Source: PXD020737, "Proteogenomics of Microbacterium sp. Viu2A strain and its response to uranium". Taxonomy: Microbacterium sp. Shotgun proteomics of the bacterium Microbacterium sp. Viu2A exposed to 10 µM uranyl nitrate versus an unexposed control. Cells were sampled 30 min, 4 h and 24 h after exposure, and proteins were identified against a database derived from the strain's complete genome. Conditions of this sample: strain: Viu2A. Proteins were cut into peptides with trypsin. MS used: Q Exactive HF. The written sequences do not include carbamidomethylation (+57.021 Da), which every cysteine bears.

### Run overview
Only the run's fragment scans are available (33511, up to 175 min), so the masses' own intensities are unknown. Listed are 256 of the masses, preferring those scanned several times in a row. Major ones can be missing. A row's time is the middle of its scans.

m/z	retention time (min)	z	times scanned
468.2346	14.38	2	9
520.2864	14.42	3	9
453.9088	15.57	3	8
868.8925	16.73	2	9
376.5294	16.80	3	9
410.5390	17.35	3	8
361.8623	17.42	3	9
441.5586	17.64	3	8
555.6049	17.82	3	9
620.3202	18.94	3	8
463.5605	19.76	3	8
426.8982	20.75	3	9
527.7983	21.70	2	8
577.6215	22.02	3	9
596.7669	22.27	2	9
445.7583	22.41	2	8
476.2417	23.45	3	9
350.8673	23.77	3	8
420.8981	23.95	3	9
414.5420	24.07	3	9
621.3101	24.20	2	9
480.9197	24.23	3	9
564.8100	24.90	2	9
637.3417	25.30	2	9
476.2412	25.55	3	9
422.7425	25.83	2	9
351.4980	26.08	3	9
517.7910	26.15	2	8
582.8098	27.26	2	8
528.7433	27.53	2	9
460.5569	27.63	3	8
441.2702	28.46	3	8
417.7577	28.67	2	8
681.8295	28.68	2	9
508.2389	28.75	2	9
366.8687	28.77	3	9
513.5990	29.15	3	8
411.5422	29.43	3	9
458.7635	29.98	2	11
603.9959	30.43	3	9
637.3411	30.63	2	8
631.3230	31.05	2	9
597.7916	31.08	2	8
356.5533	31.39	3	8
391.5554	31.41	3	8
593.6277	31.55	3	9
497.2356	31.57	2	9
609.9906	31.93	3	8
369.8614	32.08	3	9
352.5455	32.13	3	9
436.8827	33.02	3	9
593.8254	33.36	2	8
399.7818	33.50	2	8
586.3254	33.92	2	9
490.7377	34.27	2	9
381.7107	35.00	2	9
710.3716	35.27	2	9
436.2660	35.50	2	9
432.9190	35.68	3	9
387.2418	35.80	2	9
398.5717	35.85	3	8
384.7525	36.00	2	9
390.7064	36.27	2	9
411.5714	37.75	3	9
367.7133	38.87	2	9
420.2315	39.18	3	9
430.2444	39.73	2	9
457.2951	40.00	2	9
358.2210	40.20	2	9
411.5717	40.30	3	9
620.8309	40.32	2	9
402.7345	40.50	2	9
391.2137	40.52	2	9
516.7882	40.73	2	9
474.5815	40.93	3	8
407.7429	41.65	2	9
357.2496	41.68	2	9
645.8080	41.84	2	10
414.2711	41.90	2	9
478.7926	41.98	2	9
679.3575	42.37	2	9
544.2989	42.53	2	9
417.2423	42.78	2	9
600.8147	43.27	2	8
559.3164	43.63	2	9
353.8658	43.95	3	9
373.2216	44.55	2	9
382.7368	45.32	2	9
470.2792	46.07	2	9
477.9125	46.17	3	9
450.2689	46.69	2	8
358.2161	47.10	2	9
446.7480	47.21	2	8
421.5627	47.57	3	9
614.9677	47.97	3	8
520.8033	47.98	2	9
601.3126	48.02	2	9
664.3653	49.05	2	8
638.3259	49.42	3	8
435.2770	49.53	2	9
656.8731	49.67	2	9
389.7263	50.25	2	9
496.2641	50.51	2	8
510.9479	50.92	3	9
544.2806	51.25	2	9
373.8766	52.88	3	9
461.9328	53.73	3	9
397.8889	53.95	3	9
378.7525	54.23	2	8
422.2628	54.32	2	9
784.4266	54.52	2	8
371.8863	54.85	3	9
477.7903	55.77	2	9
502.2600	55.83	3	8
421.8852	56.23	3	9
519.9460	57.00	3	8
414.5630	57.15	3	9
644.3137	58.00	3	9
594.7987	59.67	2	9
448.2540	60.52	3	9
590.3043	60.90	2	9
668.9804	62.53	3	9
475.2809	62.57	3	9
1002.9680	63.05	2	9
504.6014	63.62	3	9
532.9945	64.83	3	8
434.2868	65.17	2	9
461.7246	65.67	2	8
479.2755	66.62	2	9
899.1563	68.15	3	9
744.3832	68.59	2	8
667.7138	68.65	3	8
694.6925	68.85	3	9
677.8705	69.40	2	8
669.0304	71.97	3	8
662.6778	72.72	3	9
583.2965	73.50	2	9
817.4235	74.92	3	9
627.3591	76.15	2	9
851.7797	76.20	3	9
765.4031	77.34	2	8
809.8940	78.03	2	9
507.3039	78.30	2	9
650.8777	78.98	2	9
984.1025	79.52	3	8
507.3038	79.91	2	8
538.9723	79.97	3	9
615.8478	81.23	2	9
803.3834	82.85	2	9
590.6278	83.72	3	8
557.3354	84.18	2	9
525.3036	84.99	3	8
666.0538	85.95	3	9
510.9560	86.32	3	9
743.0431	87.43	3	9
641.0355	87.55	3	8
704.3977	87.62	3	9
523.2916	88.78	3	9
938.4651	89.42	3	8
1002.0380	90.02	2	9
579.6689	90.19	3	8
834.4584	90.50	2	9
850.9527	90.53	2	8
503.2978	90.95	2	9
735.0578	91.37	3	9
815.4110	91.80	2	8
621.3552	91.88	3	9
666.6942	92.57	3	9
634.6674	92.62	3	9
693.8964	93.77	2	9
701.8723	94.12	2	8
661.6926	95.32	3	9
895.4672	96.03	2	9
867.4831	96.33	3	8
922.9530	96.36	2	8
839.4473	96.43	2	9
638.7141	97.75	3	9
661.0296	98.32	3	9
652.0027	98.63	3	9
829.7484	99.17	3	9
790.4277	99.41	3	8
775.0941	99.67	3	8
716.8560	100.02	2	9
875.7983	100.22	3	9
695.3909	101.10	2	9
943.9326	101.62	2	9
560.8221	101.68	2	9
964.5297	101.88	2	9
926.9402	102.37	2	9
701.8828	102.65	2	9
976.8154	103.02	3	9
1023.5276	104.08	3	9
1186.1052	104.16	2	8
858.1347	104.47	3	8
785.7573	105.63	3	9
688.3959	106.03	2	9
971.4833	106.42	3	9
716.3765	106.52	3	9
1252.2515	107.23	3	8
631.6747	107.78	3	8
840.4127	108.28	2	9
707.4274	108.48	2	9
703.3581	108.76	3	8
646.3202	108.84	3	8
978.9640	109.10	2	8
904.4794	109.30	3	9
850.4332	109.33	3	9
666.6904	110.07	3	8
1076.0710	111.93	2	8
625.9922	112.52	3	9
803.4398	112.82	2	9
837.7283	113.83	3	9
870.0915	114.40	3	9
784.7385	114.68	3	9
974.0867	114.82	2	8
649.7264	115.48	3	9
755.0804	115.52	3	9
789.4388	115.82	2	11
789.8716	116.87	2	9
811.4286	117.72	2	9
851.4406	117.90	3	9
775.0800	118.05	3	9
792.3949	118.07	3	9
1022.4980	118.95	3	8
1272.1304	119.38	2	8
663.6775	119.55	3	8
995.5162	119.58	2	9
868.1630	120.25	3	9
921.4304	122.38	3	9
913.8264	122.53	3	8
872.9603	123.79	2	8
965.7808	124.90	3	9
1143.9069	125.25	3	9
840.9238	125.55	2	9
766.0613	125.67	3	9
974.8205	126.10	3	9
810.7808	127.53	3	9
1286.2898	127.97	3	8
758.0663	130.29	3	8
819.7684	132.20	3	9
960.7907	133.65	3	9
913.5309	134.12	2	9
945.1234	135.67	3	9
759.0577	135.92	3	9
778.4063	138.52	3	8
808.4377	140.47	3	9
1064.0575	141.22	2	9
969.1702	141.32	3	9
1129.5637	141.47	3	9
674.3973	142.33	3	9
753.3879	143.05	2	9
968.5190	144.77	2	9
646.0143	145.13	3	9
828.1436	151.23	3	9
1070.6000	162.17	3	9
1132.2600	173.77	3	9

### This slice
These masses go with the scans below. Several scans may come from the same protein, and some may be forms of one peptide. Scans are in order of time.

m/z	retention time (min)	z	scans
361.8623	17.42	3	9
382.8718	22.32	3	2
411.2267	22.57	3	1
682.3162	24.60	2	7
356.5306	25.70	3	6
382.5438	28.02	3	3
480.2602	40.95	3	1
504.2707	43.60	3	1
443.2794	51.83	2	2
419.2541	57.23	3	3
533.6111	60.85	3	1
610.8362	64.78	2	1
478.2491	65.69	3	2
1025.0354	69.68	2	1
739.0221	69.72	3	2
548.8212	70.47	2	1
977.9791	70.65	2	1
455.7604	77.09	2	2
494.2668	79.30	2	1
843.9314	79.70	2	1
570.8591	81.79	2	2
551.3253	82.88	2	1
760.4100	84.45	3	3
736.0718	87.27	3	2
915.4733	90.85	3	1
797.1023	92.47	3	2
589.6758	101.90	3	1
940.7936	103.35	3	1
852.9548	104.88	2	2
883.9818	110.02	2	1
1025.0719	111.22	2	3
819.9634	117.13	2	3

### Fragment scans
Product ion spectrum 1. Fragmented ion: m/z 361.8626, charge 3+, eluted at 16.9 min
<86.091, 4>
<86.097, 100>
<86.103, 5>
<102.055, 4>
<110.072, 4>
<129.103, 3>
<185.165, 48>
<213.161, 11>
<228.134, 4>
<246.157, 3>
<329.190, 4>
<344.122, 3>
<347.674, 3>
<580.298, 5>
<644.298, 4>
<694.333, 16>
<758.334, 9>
Peptide: IVINNHM[+15.9949]AR
Est. probability: 98%
From: Multifunctional oxoglutarate decarboxylase/oxoglutarate dehydrogenase thiamine pyrophosphate-binding subunit/dihydrolipoyllysine-residue succinyltransferase subunit (F6W70_06085, A0AAD3ZZE2, Microbacterium maritypicum)
Assignments: 86.10 is L/I immonium, 110.07 is H immonium, 185.17 is a2, 213.16 is b2, 228.13 is int IN, 246.16 is y2, 329.19 is y3-CH4SO, 580.30 is y5-CH4SO, 644.30 is y5, 694.33 is y6-CH4SO, 758.33 is y6

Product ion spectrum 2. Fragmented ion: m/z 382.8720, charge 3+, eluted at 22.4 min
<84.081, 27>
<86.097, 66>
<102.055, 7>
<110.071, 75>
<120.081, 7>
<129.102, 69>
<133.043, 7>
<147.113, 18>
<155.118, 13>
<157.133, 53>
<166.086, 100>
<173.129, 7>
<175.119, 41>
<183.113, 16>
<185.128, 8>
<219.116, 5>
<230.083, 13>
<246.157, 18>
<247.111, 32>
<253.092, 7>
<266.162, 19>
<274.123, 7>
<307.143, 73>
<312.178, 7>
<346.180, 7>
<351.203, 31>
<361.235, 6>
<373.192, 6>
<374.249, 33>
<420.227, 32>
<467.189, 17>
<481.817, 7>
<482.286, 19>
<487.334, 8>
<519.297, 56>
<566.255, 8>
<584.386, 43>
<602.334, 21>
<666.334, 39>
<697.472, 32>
Peptide: HDVDVVAVHR
Est. probability: 99%
From: 2-succinyl-5-enolpyruvyl-6-hydroxy-3-cyclohexene-1-carboxylate synthase (menD, A0AAD4A0A1, Microbacterium maritypicum)
Assignments: 110.07 is H immonium, 175.12 is y1, 253.09 is b2, 312.18 is y2, 467.19 is b4, 482.29 is y4, 566.26 is b5
Likely also present: AIHKLPLKAR [z=3] - 185.13 is b2, 246.16 is y2, 374.25 is y3, 487.33 is y4, 584.39 is y5, 697.47 is y6

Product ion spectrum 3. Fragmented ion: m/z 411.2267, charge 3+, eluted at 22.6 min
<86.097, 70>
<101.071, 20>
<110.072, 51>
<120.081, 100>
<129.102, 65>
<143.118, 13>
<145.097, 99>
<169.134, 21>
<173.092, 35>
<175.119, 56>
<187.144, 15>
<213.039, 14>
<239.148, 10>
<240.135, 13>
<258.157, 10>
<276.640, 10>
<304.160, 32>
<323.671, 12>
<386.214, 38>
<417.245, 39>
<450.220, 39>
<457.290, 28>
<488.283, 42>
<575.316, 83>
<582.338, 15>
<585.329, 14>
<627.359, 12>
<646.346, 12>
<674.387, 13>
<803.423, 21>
Peptide: TAQKEVSALER
Est. probability: 99%
From: ABC-F family ATP-binding cassette domain-containing protein (F6W70_14875, A0AAD3X217, Microbacterium maritypicum)
Assignments: 86.10 is L/I immonium, 101.07 is Q immonium, 145.10 is a2, 173.09 is b2, 175.12 is y1, 304.16 is y2, 417.25 is y3, 488.28 is y4, 575.32 is y5, 674.39 is y6, 803.42 is y7

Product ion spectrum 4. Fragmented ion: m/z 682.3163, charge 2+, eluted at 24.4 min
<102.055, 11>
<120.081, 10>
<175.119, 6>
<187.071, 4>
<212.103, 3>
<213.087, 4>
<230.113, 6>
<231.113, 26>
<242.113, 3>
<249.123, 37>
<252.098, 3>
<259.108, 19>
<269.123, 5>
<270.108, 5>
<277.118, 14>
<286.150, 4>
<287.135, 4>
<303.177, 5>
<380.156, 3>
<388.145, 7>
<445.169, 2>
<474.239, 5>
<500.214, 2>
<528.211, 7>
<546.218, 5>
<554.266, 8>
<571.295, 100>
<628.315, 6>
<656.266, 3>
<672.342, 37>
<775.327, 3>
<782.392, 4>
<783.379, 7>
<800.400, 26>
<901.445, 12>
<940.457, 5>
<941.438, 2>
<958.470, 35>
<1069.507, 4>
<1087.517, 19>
Peptide: EFEGTQTPGNQR
Est. probability: 99%
From: Multifunctional oxoglutarate decarboxylase/oxoglutarate dehydrogenase thiamine pyrophosphate-binding subunit/dihydrolipoyllysine-residue succinyltransferase subunit (F6W70_06085, A0AAD3ZZE2, Microbacterium maritypicum)
Assignments: 102.06 is a1, 120.08 is F immonium, 175.12 is y1, 187.07 is int EG, 212.10 is int TQ-H2O, 230.11 is int TQ, 249.12 is a2, 259.11 is b2-H2O, 269.12 is int PGN, 277.12 is b2, 286.15 is y2-NH3, 287.14 is int GTQ, 303.18 is y2, 445.17 is b4-H2O, 474.24 is y4, 546.22 is b5-H2O, 554.27 is y5-NH3, 571.30 is y5, 672.34 is y6, 775.33 is b7-H2O, 782.39 is y7-H2O, 783.38 is y7-NH3, 800.40 is y7, 901.45 is y8, 940.46 is y9-H2O, 941.44 is y9-NH3, 958.47 is y9, 1069.51 is y10-H2O, 1087.52 is y10

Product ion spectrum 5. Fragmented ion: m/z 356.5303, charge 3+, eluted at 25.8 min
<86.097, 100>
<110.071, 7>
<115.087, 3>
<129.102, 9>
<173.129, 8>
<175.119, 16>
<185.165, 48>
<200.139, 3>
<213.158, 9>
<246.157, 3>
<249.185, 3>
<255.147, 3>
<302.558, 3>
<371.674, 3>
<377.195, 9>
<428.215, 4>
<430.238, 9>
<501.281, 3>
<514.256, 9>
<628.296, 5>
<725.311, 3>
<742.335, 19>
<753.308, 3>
Relative to scan 1, the neutral mass is about 16.00 Da lighter. The peaks in common include scan 1's b2 and y2. Moved by the same mass: scan 1's y5 to 628.30, y6 to 742.34.
Peptide: IVINNHMAR
Est. probability: 99%
From: Multifunctional oxoglutarate decarboxylase/oxoglutarate dehydrogenase thiamine pyrophosphate-binding subunit/dihydrolipoyllysine-residue succinyltransferase subunit (F6W70_06085, A0AAD3ZZE2, Microbacterium maritypicum)
Assignments: 86.10 is L/I immonium, 110.07 is H immonium, 175.12 is y1, 185.17 is a2, 213.16 is b2, 246.16 is y2, 371.67 is y6²⁺, 377.20 is y3, 428.22 is y7²⁺, 514.26 is y4, 628.30 is y5, 725.31 is y6-NH3, 742.34 is y6

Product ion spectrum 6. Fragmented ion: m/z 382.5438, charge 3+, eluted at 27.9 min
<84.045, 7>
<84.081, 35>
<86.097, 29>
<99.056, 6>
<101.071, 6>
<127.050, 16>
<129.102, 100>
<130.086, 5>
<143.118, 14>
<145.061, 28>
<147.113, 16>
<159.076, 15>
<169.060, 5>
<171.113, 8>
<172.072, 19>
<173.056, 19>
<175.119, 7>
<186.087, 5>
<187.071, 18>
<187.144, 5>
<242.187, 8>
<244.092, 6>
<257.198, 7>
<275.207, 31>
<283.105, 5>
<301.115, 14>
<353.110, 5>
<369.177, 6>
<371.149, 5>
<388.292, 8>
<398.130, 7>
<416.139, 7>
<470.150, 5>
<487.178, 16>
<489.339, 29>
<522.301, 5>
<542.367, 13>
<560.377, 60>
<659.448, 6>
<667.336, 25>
Peptide: N[+0.9840]GQDAVATLKK
Est. probability: 95%
From: 30S ribosomal protein S7 (rpsG, A0ACD4B4C4, Microbacterium maritypicum)
Assignments: 84.05 is Q-NH3 immonium, 84.08 is K-NH3 immonium, 86.10 is L/I immonium, 101.07 is Q immonium, 129.10 is y1-H2O, 130.09 is y1-NH3, 143.12 is int AV-CO, 145.06 is a2, 147.11 is y1, 159.08 is int DA-CO, 171.11 is int AV, 173.06 is b2, 186.09 is int GQ, 187.07 is int DA, 242.19 is int LK, 244.09 is int QD, 257.20 is y2-H2O, 275.21 is y2, 283.11 is b3-H2O, 301.12 is b3, 388.29 is y3, 398.13 is b4-H2O, 416.14 is b4, 470.15 is b5-NH3, 487.18 is b5, 489.34 is y4, 542.37 is y5-H2O, 560.38 is y5, 659.45 is y6

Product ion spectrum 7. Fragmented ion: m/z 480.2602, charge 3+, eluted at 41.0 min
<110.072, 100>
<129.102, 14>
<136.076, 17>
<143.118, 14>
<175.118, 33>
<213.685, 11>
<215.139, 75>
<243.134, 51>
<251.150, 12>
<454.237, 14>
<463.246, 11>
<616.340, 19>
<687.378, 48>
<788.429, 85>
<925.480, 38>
Peptide: LEGTIHTAAEQIR
Est. probability: 99%
From: NAD(P)-dependent oxidoreductase (NMQ05_16205, A0ACD4B5H1, Microbacterium maritypicum)
Assignments: 110.07 is H immonium, 175.12 is y1, 215.14 is a2, 243.13 is b2, 251.15 is int IH, 454.24 is y8-H2O²⁺, 463.25 is y8²⁺, 616.34 is y5, 687.38 is y6, 788.43 is y7, 925.48 is y8

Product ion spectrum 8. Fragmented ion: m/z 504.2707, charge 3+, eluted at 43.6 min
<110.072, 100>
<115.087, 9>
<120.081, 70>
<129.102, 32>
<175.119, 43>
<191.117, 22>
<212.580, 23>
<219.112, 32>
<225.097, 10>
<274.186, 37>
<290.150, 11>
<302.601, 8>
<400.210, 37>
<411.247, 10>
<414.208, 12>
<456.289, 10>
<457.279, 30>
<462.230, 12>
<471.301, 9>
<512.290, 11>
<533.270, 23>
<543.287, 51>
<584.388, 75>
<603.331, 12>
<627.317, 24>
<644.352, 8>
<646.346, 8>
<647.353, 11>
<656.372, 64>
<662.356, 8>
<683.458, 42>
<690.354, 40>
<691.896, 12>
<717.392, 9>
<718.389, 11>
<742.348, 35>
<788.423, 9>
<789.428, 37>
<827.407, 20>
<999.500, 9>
Peptide: GTRVELLDDTHVR
Est. probability: 99%
From: ATPase (F6W70_10945, A0AAD3ZXE1, Microbacterium maritypicum)
Assignments: 110.07 is H immonium, 175.12 is y1, 274.19 is y2, 411.25 is y3, 512.29 is y4, 543.29 is b5, 627.32 is y5, 656.37 is b6, 718.39 is y12-H2O²⁺, 742.35 is y6, 999.50 is b9

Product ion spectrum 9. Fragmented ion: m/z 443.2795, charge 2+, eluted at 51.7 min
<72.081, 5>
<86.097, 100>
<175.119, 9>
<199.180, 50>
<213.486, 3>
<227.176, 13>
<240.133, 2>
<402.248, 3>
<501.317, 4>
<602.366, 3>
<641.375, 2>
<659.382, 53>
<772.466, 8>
Peptide: ILGTVLNR
Est. probability: 99%
From: non-specific protein-tyrosine kinase (F6W70_12350, A0AAD3ZXN1, Microbacterium maritypicum)
Assignments: 72.08 is V immonium, 86.10 is L/I immonium, 175.12 is y1, 199.18 is a2, 227.18 is b2, 402.25 is y3, 501.32 is y4, 602.37 is y5, 641.38 is y6-H2O, 659.38 is y6, 772.47 is y7

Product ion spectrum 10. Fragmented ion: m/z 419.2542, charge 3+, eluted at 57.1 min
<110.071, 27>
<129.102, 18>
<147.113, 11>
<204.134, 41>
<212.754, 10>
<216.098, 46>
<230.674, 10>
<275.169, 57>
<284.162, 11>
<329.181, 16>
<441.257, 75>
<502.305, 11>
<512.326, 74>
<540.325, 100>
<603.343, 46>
Peptide: GRLNVLTNIAGK
Est. probability: 99%
From: Multifunctional oxoglutarate decarboxylase/oxoglutarate dehydrogenase thiamine pyrophosphate-binding subunit/dihydrolipoyllysine-residue succinyltransferase subunit (F6W70_06085, A0AAD3ZZE2, Microbacterium maritypicum)
Assignments: 129.10 is y1-H2O, 147.11 is y1, 204.13 is y2, 216.10 is int TN, 275.17 is y3, 329.18 is int LTN, 441.26 is b4, 502.31 is y5, 512.33 is a5, 540.33 is b5, 603.34 is y6

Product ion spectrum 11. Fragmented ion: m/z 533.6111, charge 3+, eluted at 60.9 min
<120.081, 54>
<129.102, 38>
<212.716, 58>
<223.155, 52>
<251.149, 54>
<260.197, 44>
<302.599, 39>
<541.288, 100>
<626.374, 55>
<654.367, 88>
Peptide: TRPWIPGTADEDLK
Est. probability: 60%
From: a variant or close relative of Trehalose 6-phosphate phosphatase (otsB, A0AAD3X4K7, Microbacterium maritypicum), if the peptide is right
Assignments: 129.10 is y1-H2O, 260.20 is y2, 541.29 is b4, 626.37 is a5, 654.37 is b5

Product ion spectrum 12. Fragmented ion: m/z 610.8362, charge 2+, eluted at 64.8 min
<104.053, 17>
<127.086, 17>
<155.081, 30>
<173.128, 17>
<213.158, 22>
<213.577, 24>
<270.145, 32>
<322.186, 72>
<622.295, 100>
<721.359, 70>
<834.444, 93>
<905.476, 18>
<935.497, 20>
Peptide: VSTVLVGQDFR
Est. probability: 90%
From: Riboflavin biosynthesis protein (F6W70_06745, A0AAD3X4G4, Microbacterium maritypicum)
Assignments: 213.16 is int VL, 270.15 is b3-H2O, 322.19 is y2, 622.30 is y5, 721.36 is y6, 834.44 is y7

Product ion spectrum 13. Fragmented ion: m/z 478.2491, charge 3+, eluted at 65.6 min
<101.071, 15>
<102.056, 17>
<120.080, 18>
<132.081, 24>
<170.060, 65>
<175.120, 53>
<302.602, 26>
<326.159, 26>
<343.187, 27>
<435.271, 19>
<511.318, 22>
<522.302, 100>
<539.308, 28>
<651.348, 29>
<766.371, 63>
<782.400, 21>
Peptide: WRPVQDESFLR
Est. probability: 99%
From: D-inositol 3-phosphate glycosyltransferase (glgA, A0AAD3X532, Microbacterium maritypicum)
Assignments: 101.07 is Q immonium, 102.06 is E immonium, 120.08 is F immonium, 175.12 is y1, 326.16 is b2-NH3, 343.19 is b2, 435.27 is y3, 522.30 is y4, 539.31 is b4, 651.35 is y5, 766.37 is y6, 782.40 is b6

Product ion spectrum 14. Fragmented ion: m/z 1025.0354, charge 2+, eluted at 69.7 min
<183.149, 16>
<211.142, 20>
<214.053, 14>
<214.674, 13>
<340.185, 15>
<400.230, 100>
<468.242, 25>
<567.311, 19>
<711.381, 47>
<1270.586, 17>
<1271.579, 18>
Peptide: LVPIEQVQDGTGTPVDPQR
Est. probability: 60%
From: D-inositol 3-phosphate glycosyltransferase (glgA, A0AAD3X532, Microbacterium maritypicum), if the peptide is right
Assignments: 183.15 is int PI-CO, 211.14 is int PI, 340.19 is int PIE, 400.23 is y3, 468.24 is int PIEQ, 567.31 is int PIEQV, 711.38 is y6, 1270.59 is y12, 1271.58 is y12+i

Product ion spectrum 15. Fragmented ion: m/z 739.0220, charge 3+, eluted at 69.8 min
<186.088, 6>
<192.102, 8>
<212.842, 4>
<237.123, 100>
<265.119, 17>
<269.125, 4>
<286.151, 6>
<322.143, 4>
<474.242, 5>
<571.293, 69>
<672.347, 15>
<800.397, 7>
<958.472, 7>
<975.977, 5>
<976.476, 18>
Relative to scan 4, the neutral mass is about 851.43 Da heavier. Shared peaks include that scan's y4, y5, y6, y7 and y9.
Peptide: TYGQVFREFEGTQTPGNQR
Est. probability: 90%
From: Multifunctional oxoglutarate decarboxylase/oxoglutarate dehydrogenase thiamine pyrophosphate-binding subunit/dihydrolipoyllysine-residue succinyltransferase subunit (F6W70_06085, A0AAD3ZZE2, Microbacterium maritypicum)
Assignments: 186.09 is int GQ, 237.12 is a2, 265.12 is b2, 269.13 is int PGN, 286.15 is y5²⁺, 322.14 is b3, 474.24 is y4, 571.29 is y5, 672.35 is y6, 800.40 is y7, 958.47 is y9, 975.98 is y17²⁺

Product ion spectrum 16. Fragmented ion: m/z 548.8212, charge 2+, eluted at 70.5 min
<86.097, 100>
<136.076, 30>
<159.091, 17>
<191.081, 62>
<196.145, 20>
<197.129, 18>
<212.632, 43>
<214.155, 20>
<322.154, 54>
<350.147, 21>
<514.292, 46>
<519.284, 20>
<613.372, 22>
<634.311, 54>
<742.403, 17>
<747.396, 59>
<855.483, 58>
Peptide: QIIEVPLER
Est. probability: 99%
From: 2-succinyl-5-enolpyruvyl-6-hydroxy-3-cyclohexene-1-carboxylate synthase (menD, A0AAD4A0A1, Microbacterium maritypicum)
Assignments: 86.10 is L/I immonium, 214.16 is a2, 514.29 is y4, 613.37 is y5, 742.40 is y6, 855.48 is y7

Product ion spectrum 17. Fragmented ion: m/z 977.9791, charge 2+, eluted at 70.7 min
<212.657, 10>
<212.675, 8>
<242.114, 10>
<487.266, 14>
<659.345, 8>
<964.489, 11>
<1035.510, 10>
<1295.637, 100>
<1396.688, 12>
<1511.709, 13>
Peptide: ATSLADTPYAYAATAPAGSR
Est. probability: 90%
From: Rid family hydrolase (NMQ05_07305, A0ACD4B9J2, Microbacterium maritypicum)
Assignments: 242.11 is b3-H2O, 487.27 is y5, 659.35 is y7, 964.49 is y10, 1035.51 is y11, 1295.64 is y13, 1396.69 is y14, 1511.71 is y15

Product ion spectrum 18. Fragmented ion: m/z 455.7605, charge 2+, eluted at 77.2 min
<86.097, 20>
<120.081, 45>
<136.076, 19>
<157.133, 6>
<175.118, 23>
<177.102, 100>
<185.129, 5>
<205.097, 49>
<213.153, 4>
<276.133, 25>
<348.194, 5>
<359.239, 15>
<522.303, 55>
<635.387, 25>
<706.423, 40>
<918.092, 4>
Peptide: GFALYAIR
Est. probability: 99%
From: Pyruvate dehydrogenase [ubiquinone] (poxB, A0A4Y4B5I4, Microbacterium maritypicum)
Assignments: 86.10 is L/I immonium, 120.08 is F immonium, 136.08 is Y immonium, 157.13 is int AL-CO, 175.12 is y1, 177.10 is a2, 185.13 is int AL, 205.10 is b2, 276.13 is b3, 359.24 is y3, 522.30 is y4, 635.39 is y5, 706.42 is y6

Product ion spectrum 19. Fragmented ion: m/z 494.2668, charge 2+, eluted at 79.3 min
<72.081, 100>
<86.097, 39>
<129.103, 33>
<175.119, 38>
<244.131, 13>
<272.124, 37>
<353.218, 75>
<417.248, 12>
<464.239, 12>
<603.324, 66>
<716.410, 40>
Peptide: DGVIWIER
Est. probability: 99%
From: D-inositol 3-phosphate glycosyltransferase (glgA, A0AAD3X532, Microbacterium maritypicum)
Assignments: 72.08 is V immonium, 86.10 is L/I immonium, 175.12 is y1, 244.13 is a3, 272.12 is b3, 417.25 is y3, 603.32 is y4, 716.41 is y5

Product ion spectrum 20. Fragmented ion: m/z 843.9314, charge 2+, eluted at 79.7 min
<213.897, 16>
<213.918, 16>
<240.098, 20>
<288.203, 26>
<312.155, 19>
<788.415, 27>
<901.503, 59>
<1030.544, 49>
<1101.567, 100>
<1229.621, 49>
Peptide: ISEQQAEIEELELR
Est. probability: 90%
From: ABC-F family ATP-binding cassette domain-containing protein (F6W70_14875, A0AAD3X217, Microbacterium maritypicum)
Assignments: 288.20 is y2, 312.16 is b3-H2O, 788.42 is y6, 901.50 is y7, 1030.54 is y8, 1101.57 is y9, 1229.62 is y10

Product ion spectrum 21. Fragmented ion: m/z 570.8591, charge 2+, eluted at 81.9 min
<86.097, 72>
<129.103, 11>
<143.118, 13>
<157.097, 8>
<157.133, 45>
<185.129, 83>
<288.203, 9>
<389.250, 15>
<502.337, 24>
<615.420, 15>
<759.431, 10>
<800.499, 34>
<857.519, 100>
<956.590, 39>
Peptide: LAVGGQLLTIR
Est. probability: 99%
From: tetrahydrofolate synthase (F6W70_09865, A0AAD3X5H5, Microbacterium maritypicum)
Assignments: 86.10 is L/I immonium, 129.10 is int VG-CO, 157.10 is int VG, 157.13 is a2, 185.13 is b2, 288.20 is y2, 389.25 is y3, 502.34 is y4, 615.42 is y5, 800.50 is y7, 857.52 is y8, 956.59 is y9

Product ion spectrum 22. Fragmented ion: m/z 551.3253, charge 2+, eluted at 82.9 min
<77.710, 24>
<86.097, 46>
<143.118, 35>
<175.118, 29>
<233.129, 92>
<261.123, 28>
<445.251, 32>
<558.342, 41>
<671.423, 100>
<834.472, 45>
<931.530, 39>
Peptide: GLPYLLQAAR
Est. probability: 99%
From: D-inositol 3-phosphate glycosyltransferase (glgA, A0AAD3X532, Microbacterium maritypicum)
Assignments: 86.10 is L/I immonium, 143.12 is a2, 175.12 is y1, 233.13 is int PY-CO, 261.12 is int PY, 445.25 is y4, 558.34 is y5, 671.42 is y6, 834.47 is y7, 931.53 is y8

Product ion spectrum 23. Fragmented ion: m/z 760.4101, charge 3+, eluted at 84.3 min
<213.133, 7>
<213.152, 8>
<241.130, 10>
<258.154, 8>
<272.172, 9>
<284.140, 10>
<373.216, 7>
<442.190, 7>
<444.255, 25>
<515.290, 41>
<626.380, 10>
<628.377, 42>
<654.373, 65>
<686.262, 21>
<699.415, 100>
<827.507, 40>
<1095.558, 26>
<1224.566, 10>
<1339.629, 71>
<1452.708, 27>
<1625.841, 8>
Peptide: unidentified

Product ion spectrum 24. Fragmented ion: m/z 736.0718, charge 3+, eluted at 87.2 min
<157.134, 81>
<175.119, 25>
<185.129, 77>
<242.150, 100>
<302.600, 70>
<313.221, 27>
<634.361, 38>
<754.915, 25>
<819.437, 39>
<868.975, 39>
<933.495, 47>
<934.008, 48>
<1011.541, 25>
Peptide: LAGVEVEIEPGRGPVFANPVR
Est. probability: 90%
From: Uroporphyrinogen decarboxylase (hemE, A0ACD4B4V2, Microbacterium maritypicum)
Assignments: 157.13 is a2, 175.12 is y1, 185.13 is b2, 242.15 is b3, 754.92 is y14²⁺, 819.44 is y15²⁺, 868.98 is y16²⁺, 933.50 is y17²⁺, 1011.54 is y19²⁺

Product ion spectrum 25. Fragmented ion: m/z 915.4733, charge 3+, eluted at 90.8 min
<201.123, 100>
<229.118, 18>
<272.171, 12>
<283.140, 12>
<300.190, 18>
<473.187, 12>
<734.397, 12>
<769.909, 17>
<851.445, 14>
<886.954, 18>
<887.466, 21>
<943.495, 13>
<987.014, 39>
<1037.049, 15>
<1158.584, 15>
Peptide: SIVEEDVSLAYAAPGQPGALANYRPR
Est. probability: 90%
From: Aldehyde dehydrogenase (MLI01_01900, A0A4Y4B0G9, Microbacterium maritypicum)
Assignments: 201.12 is b2, 229.12 is int VE, 272.17 is y2, 283.14 is int PGQ, 300.19 is b3, 473.19 is int VEED, 734.40 is y14²⁺, 769.91 is y15²⁺, 851.45 is y16²⁺, 886.95 is y17²⁺, 943.50 is y18²⁺, 987.01 is y19²⁺, 1158.58 is y22²⁺

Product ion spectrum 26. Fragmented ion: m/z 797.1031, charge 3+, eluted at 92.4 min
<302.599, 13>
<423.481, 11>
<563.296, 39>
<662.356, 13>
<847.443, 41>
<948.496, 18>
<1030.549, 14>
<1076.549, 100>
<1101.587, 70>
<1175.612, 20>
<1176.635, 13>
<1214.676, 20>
Peptide: TRISESGLSVAIVGATGQVGTVMR
Est. probability: 90%
From: Aspartate-semialdehyde dehydrogenase (asd, A0A4Y4B5W3, Microbacterium maritypicum)
Assignments: 563.30 is y5, 847.44 is y8, 948.50 is y9, 1030.55 is b10, 1076.55 is y11, 1101.59 is b11, 1175.61 is y12, 1214.68 is b12

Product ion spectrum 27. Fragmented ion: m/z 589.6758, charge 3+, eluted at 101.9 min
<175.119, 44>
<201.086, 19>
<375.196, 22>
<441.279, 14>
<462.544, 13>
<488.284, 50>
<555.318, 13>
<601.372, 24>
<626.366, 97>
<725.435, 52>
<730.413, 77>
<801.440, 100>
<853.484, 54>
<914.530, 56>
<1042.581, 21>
Peptide: KGAALNAVQIAEILAER
Est. probability: 99%
From: Aspartate-semialdehyde dehydrogenase (asd, A0A4Y4B5W3, Microbacterium maritypicum)
Assignments: 175.12 is y1, 201.09 is int AE, 375.20 is y3, 441.28 is b5, 488.28 is y4, 555.32 is b6, 601.37 is y5, 626.37 is b7, 725.44 is b8, 730.41 is y6, 801.44 is y7, 853.48 is b9, 914.53 is y8, 1042.58 is y9

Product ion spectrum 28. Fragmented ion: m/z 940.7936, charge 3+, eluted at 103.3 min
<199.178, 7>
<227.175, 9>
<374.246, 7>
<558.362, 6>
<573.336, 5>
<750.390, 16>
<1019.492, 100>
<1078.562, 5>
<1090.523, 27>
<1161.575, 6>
Peptide: LIFLAGACPLNDDGTTAAPGDYAAQAAR
Est. probability: 90%
From: Rid family hydrolase (NMQ05_07305, A0ACD4B9J2, Microbacterium maritypicum)
Assignments: 199.18 is a2, 227.18 is b2, 374.25 is b3, 558.36 is b5, 750.39 is y7, 1019.49 is y10, 1090.52 is y11, 1161.58 is y12

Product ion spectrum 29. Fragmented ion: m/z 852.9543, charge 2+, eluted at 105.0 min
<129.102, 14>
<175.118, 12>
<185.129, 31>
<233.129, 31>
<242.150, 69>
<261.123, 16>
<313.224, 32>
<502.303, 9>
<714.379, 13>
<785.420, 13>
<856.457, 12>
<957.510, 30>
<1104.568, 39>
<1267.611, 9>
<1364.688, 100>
Peptide: LAGVPYFTAAPDVLDR
Est. probability: 99%
From: Uncharacterized protein (NMQ05_16095, A0ACD4B5A6, Microbacterium maritypicum)
Assignments: 175.12 is y1, 185.13 is b2, 233.13 is int PY-CO, 242.15 is b3, 261.12 is int PY, 502.30 is y4, 714.38 is y6, 785.42 is y7, 856.46 is y8, 957.51 is y9, 1104.57 is y10, 1267.61 is y11, 1364.69 is y12

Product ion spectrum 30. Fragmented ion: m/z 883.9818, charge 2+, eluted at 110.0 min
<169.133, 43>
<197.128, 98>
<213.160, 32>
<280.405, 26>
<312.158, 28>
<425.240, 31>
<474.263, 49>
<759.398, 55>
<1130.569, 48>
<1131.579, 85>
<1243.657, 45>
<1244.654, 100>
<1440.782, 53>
Peptide: VLDPVIEELGLDTTPR
Est. probability: 90%
From: non-specific protein-tyrosine kinase (F6W70_12350, A0AAD3ZXN1, Microbacterium maritypicum)
Assignments: 213.16 is b2, 312.16 is int DPV, 425.24 is b4, 474.26 is y4, 759.40 is y7, 1130.57 is y10, 1243.66 is y11

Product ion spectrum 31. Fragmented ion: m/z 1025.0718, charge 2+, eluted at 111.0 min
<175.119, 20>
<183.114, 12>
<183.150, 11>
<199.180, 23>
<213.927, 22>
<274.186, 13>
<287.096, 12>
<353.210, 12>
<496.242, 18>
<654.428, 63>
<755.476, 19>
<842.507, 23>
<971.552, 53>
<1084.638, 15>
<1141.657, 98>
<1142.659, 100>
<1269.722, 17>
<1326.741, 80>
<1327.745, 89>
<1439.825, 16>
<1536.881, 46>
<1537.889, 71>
Peptide: ILGDNPLGQGLESTPLGIVR
Est. probability: 99%
From: Coenzyme F420-0:L-glutamate ligase (NMQ05_08385, A0ACD4BAV2, Microbacterium maritypicum)
Assignments: 175.12 is y1, 199.18 is a2, 274.19 is y2, 496.24 is b5-NH3, 654.43 is y6, 755.48 is y7, 842.51 is y8, 971.55 is y9, 1084.64 is y10, 1141.66 is y11, 1142.66 is y11+i, 1269.72 is y12, 1326.74 is y13, 1327.75 is y13+i, 1439.83 is y14, 1536.88 is y15, 1537.89 is y15+i

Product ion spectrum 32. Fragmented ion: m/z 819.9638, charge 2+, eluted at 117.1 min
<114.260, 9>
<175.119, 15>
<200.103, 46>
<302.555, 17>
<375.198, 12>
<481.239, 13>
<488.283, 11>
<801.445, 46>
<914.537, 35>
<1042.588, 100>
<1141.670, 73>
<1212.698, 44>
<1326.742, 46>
Relative to scan 27, this peptide measures about 128.09 Da lighter. Shared peaks include that scan's y1, y3, y4, y7, y8 and y9.
Peptide: GAALNAVQIAEILAER
Est. probability: 99%
From: Aspartate-semialdehyde dehydrogenase (asd, A0A4Y4B5W3, Microbacterium maritypicum)
Assignments: 175.12 is y1, 200.10 is b3, 375.20 is y3, 481.24 is b6-NH3, 488.28 is y4, 801.45 is y7, 914.54 is y8, 1042.59 is y9, 1212.70 is y11, 1326.74 is y12

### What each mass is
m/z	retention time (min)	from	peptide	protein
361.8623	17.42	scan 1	IVINNHM[+15.9949]AR	Multifunctional oxoglutarate decarboxylase/oxoglutarate dehydrogenase thiamine pyrophosphate-binding subunit/dihydrolipoyllysine-residue succinyltransferase subunit (A0AAD3ZZE2)
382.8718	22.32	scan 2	HDVDVVAVHR	menD
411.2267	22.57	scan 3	TAQKEVSALER	ABC-F family ATP-binding cassette domain-containing protein (A0AAD3X217)
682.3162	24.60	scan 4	EFEGTQTPGNQR	Multifunctional oxoglutarate decarboxylase/oxoglutarate dehydrogenase thiamine pyrophosphate-binding subunit/dihydrolipoyllysine-residue succinyltransferase subunit (A0AAD3ZZE2)
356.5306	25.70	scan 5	IVINNHMAR	Multifunctional oxoglutarate decarboxylase/oxoglutarate dehydrogenase thiamine pyrophosphate-binding subunit/dihydrolipoyllysine-residue succinyltransferase subunit (A0AAD3ZZE2)
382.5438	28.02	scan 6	N[+0.9840]GQDAVATLKK	rpsG
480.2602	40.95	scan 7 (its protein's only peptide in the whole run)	LEGTIHTAAEQIR	NAD(P)-dependent oxidoreductase (A0ACD4B5H1) (rests on one peptide)
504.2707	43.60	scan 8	GTRVELLDDTHVR	ATPase (A0AAD3ZXE1)
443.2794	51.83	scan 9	ILGTVLNR	non-specific protein-tyrosine kinase (A0AAD3ZXN1)
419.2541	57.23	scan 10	GRLNVLTNIAGK	Multifunctional oxoglutarate decarboxylase/oxoglutarate dehydrogenase thiamine pyrophosphate-binding subunit/dihydrolipoyllysine-residue succinyltransferase subunit (A0AAD3ZZE2)
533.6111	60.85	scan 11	TRPWIPGTADEDLK (uncertain)	a variant or close relative of otsB, if the peptide is right
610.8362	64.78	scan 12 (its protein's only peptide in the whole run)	VSTVLVGQDFR	Riboflavin biosynthesis protein (A0AAD3X4G4) (rests on one peptide)
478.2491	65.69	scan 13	WRPVQDESFLR	glgA
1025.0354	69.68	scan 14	LVPIEQVQDGTGTPVDPQR (uncertain)	glgA, if the peptide is right
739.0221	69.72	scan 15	TYGQVFREFEGTQTPGNQR	Multifunctional oxoglutarate decarboxylase/oxoglutarate dehydrogenase thiamine pyrophosphate-binding subunit/dihydrolipoyllysine-residue succinyltransferase subunit (A0AAD3ZZE2)
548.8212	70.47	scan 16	QIIEVPLER	menD
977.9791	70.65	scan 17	ATSLADTPYAYAATAPAGSR	Rid family hydrolase (A0ACD4B9J2)
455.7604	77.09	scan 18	GFALYAIR	poxB
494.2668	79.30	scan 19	DGVIWIER	glgA
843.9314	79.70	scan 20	ISEQQAEIEELELR	ABC-F family ATP-binding cassette domain-containing protein (A0AAD3X217)
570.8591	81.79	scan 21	LAVGGQLLTIR	tetrahydrofolate synthase (A0AAD3X5H5)
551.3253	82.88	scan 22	GLPYLLQAAR	glgA
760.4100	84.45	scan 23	unknown	-
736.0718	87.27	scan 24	LAGVEVEIEPGRGPVFANPVR	hemE
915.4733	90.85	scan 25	SIVEEDVSLAYAAPGQPGALANYRPR	Aldehyde dehydrogenase (A0A4Y4B0G9)
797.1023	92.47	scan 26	TRISESGLSVAIVGATGQVGTVMR	asd
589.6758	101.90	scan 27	KGAALNAVQIAEILAER	asd
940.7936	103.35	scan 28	LIFLAGACPLNDDGTTAAPGDYAAQAAR	Rid family hydrolase (A0ACD4B9J2)
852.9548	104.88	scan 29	LAGVPYFTAAPDVLDR	Uncharacterized protein (A0ACD4B5A6)
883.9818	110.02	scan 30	VLDPVIEELGLDTTPR	non-specific protein-tyrosine kinase (A0AAD3ZXN1)
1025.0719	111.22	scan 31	ILGDNPLGQGLESTPLGIVR	Coenzyme F420-0:L-glutamate ligase (A0ACD4BAV2)
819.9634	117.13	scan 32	GAALNAVQIAEILAER	asd

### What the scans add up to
- Scans 1, 4, 5, 10 and 15: 4 peptides of Multifunctional oxoglutarate decarboxylase/oxoglutarate dehydrogenase thiamine pyrophosphate-binding subunit/dihydrolipoyllysine-residue succinyltransferase subunit (F6W70_06085, A0AAD3ZZE2, Microbacterium maritypicum). These scans cover residues 158-166 and 559-589 of its 1228 residues.
- Scans 2 and 16: 2 peptides of 2-succinyl-5-enolpyruvyl-6-hydroxy-3-cyclohexene-1-carboxylate synthase (menD, A0AAD4A0A1, Microbacterium maritypicum). These scans cover residues 285-294 and 541-549 of its 549 residues.
- Scans 3 and 20: 2 peptides of ABC-F family ATP-binding cassette domain-containing protein (F6W70_14875, A0AAD3X217, Microbacterium maritypicum). These scans cover residues 541-551 and 585-598 of its 607 residues.
- Scans 9 and 30: 2 peptides of non-specific protein-tyrosine kinase (F6W70_12350, A0AAD3ZXN1, Microbacterium maritypicum). These scans cover residues 86-101 and 430-437 of its 450 residues.
- Scans 13, 19 and 22: 3 peptides of D-inositol 3-phosphate glycosyltransferase (glgA, A0AAD3X532, Microbacterium maritypicum). These scans cover residues 180-190, 212-221 and 257-264 of its 394 residues. Scan 14 may belong here too.
- Scans 17 and 28: 2 peptides of Rid family hydrolase (NMQ05_07305, A0ACD4B9J2, Microbacterium maritypicum). These scans cover residues 10-57 of its 134 residues.
- Scans 26, 27 and 32: 3 peptides of Aspartate-semialdehyde dehydrogenase (asd, A0A4Y4B5W3, Microbacterium maritypicum). These scans cover residues 2-25 and 335-351 of its 356 residues.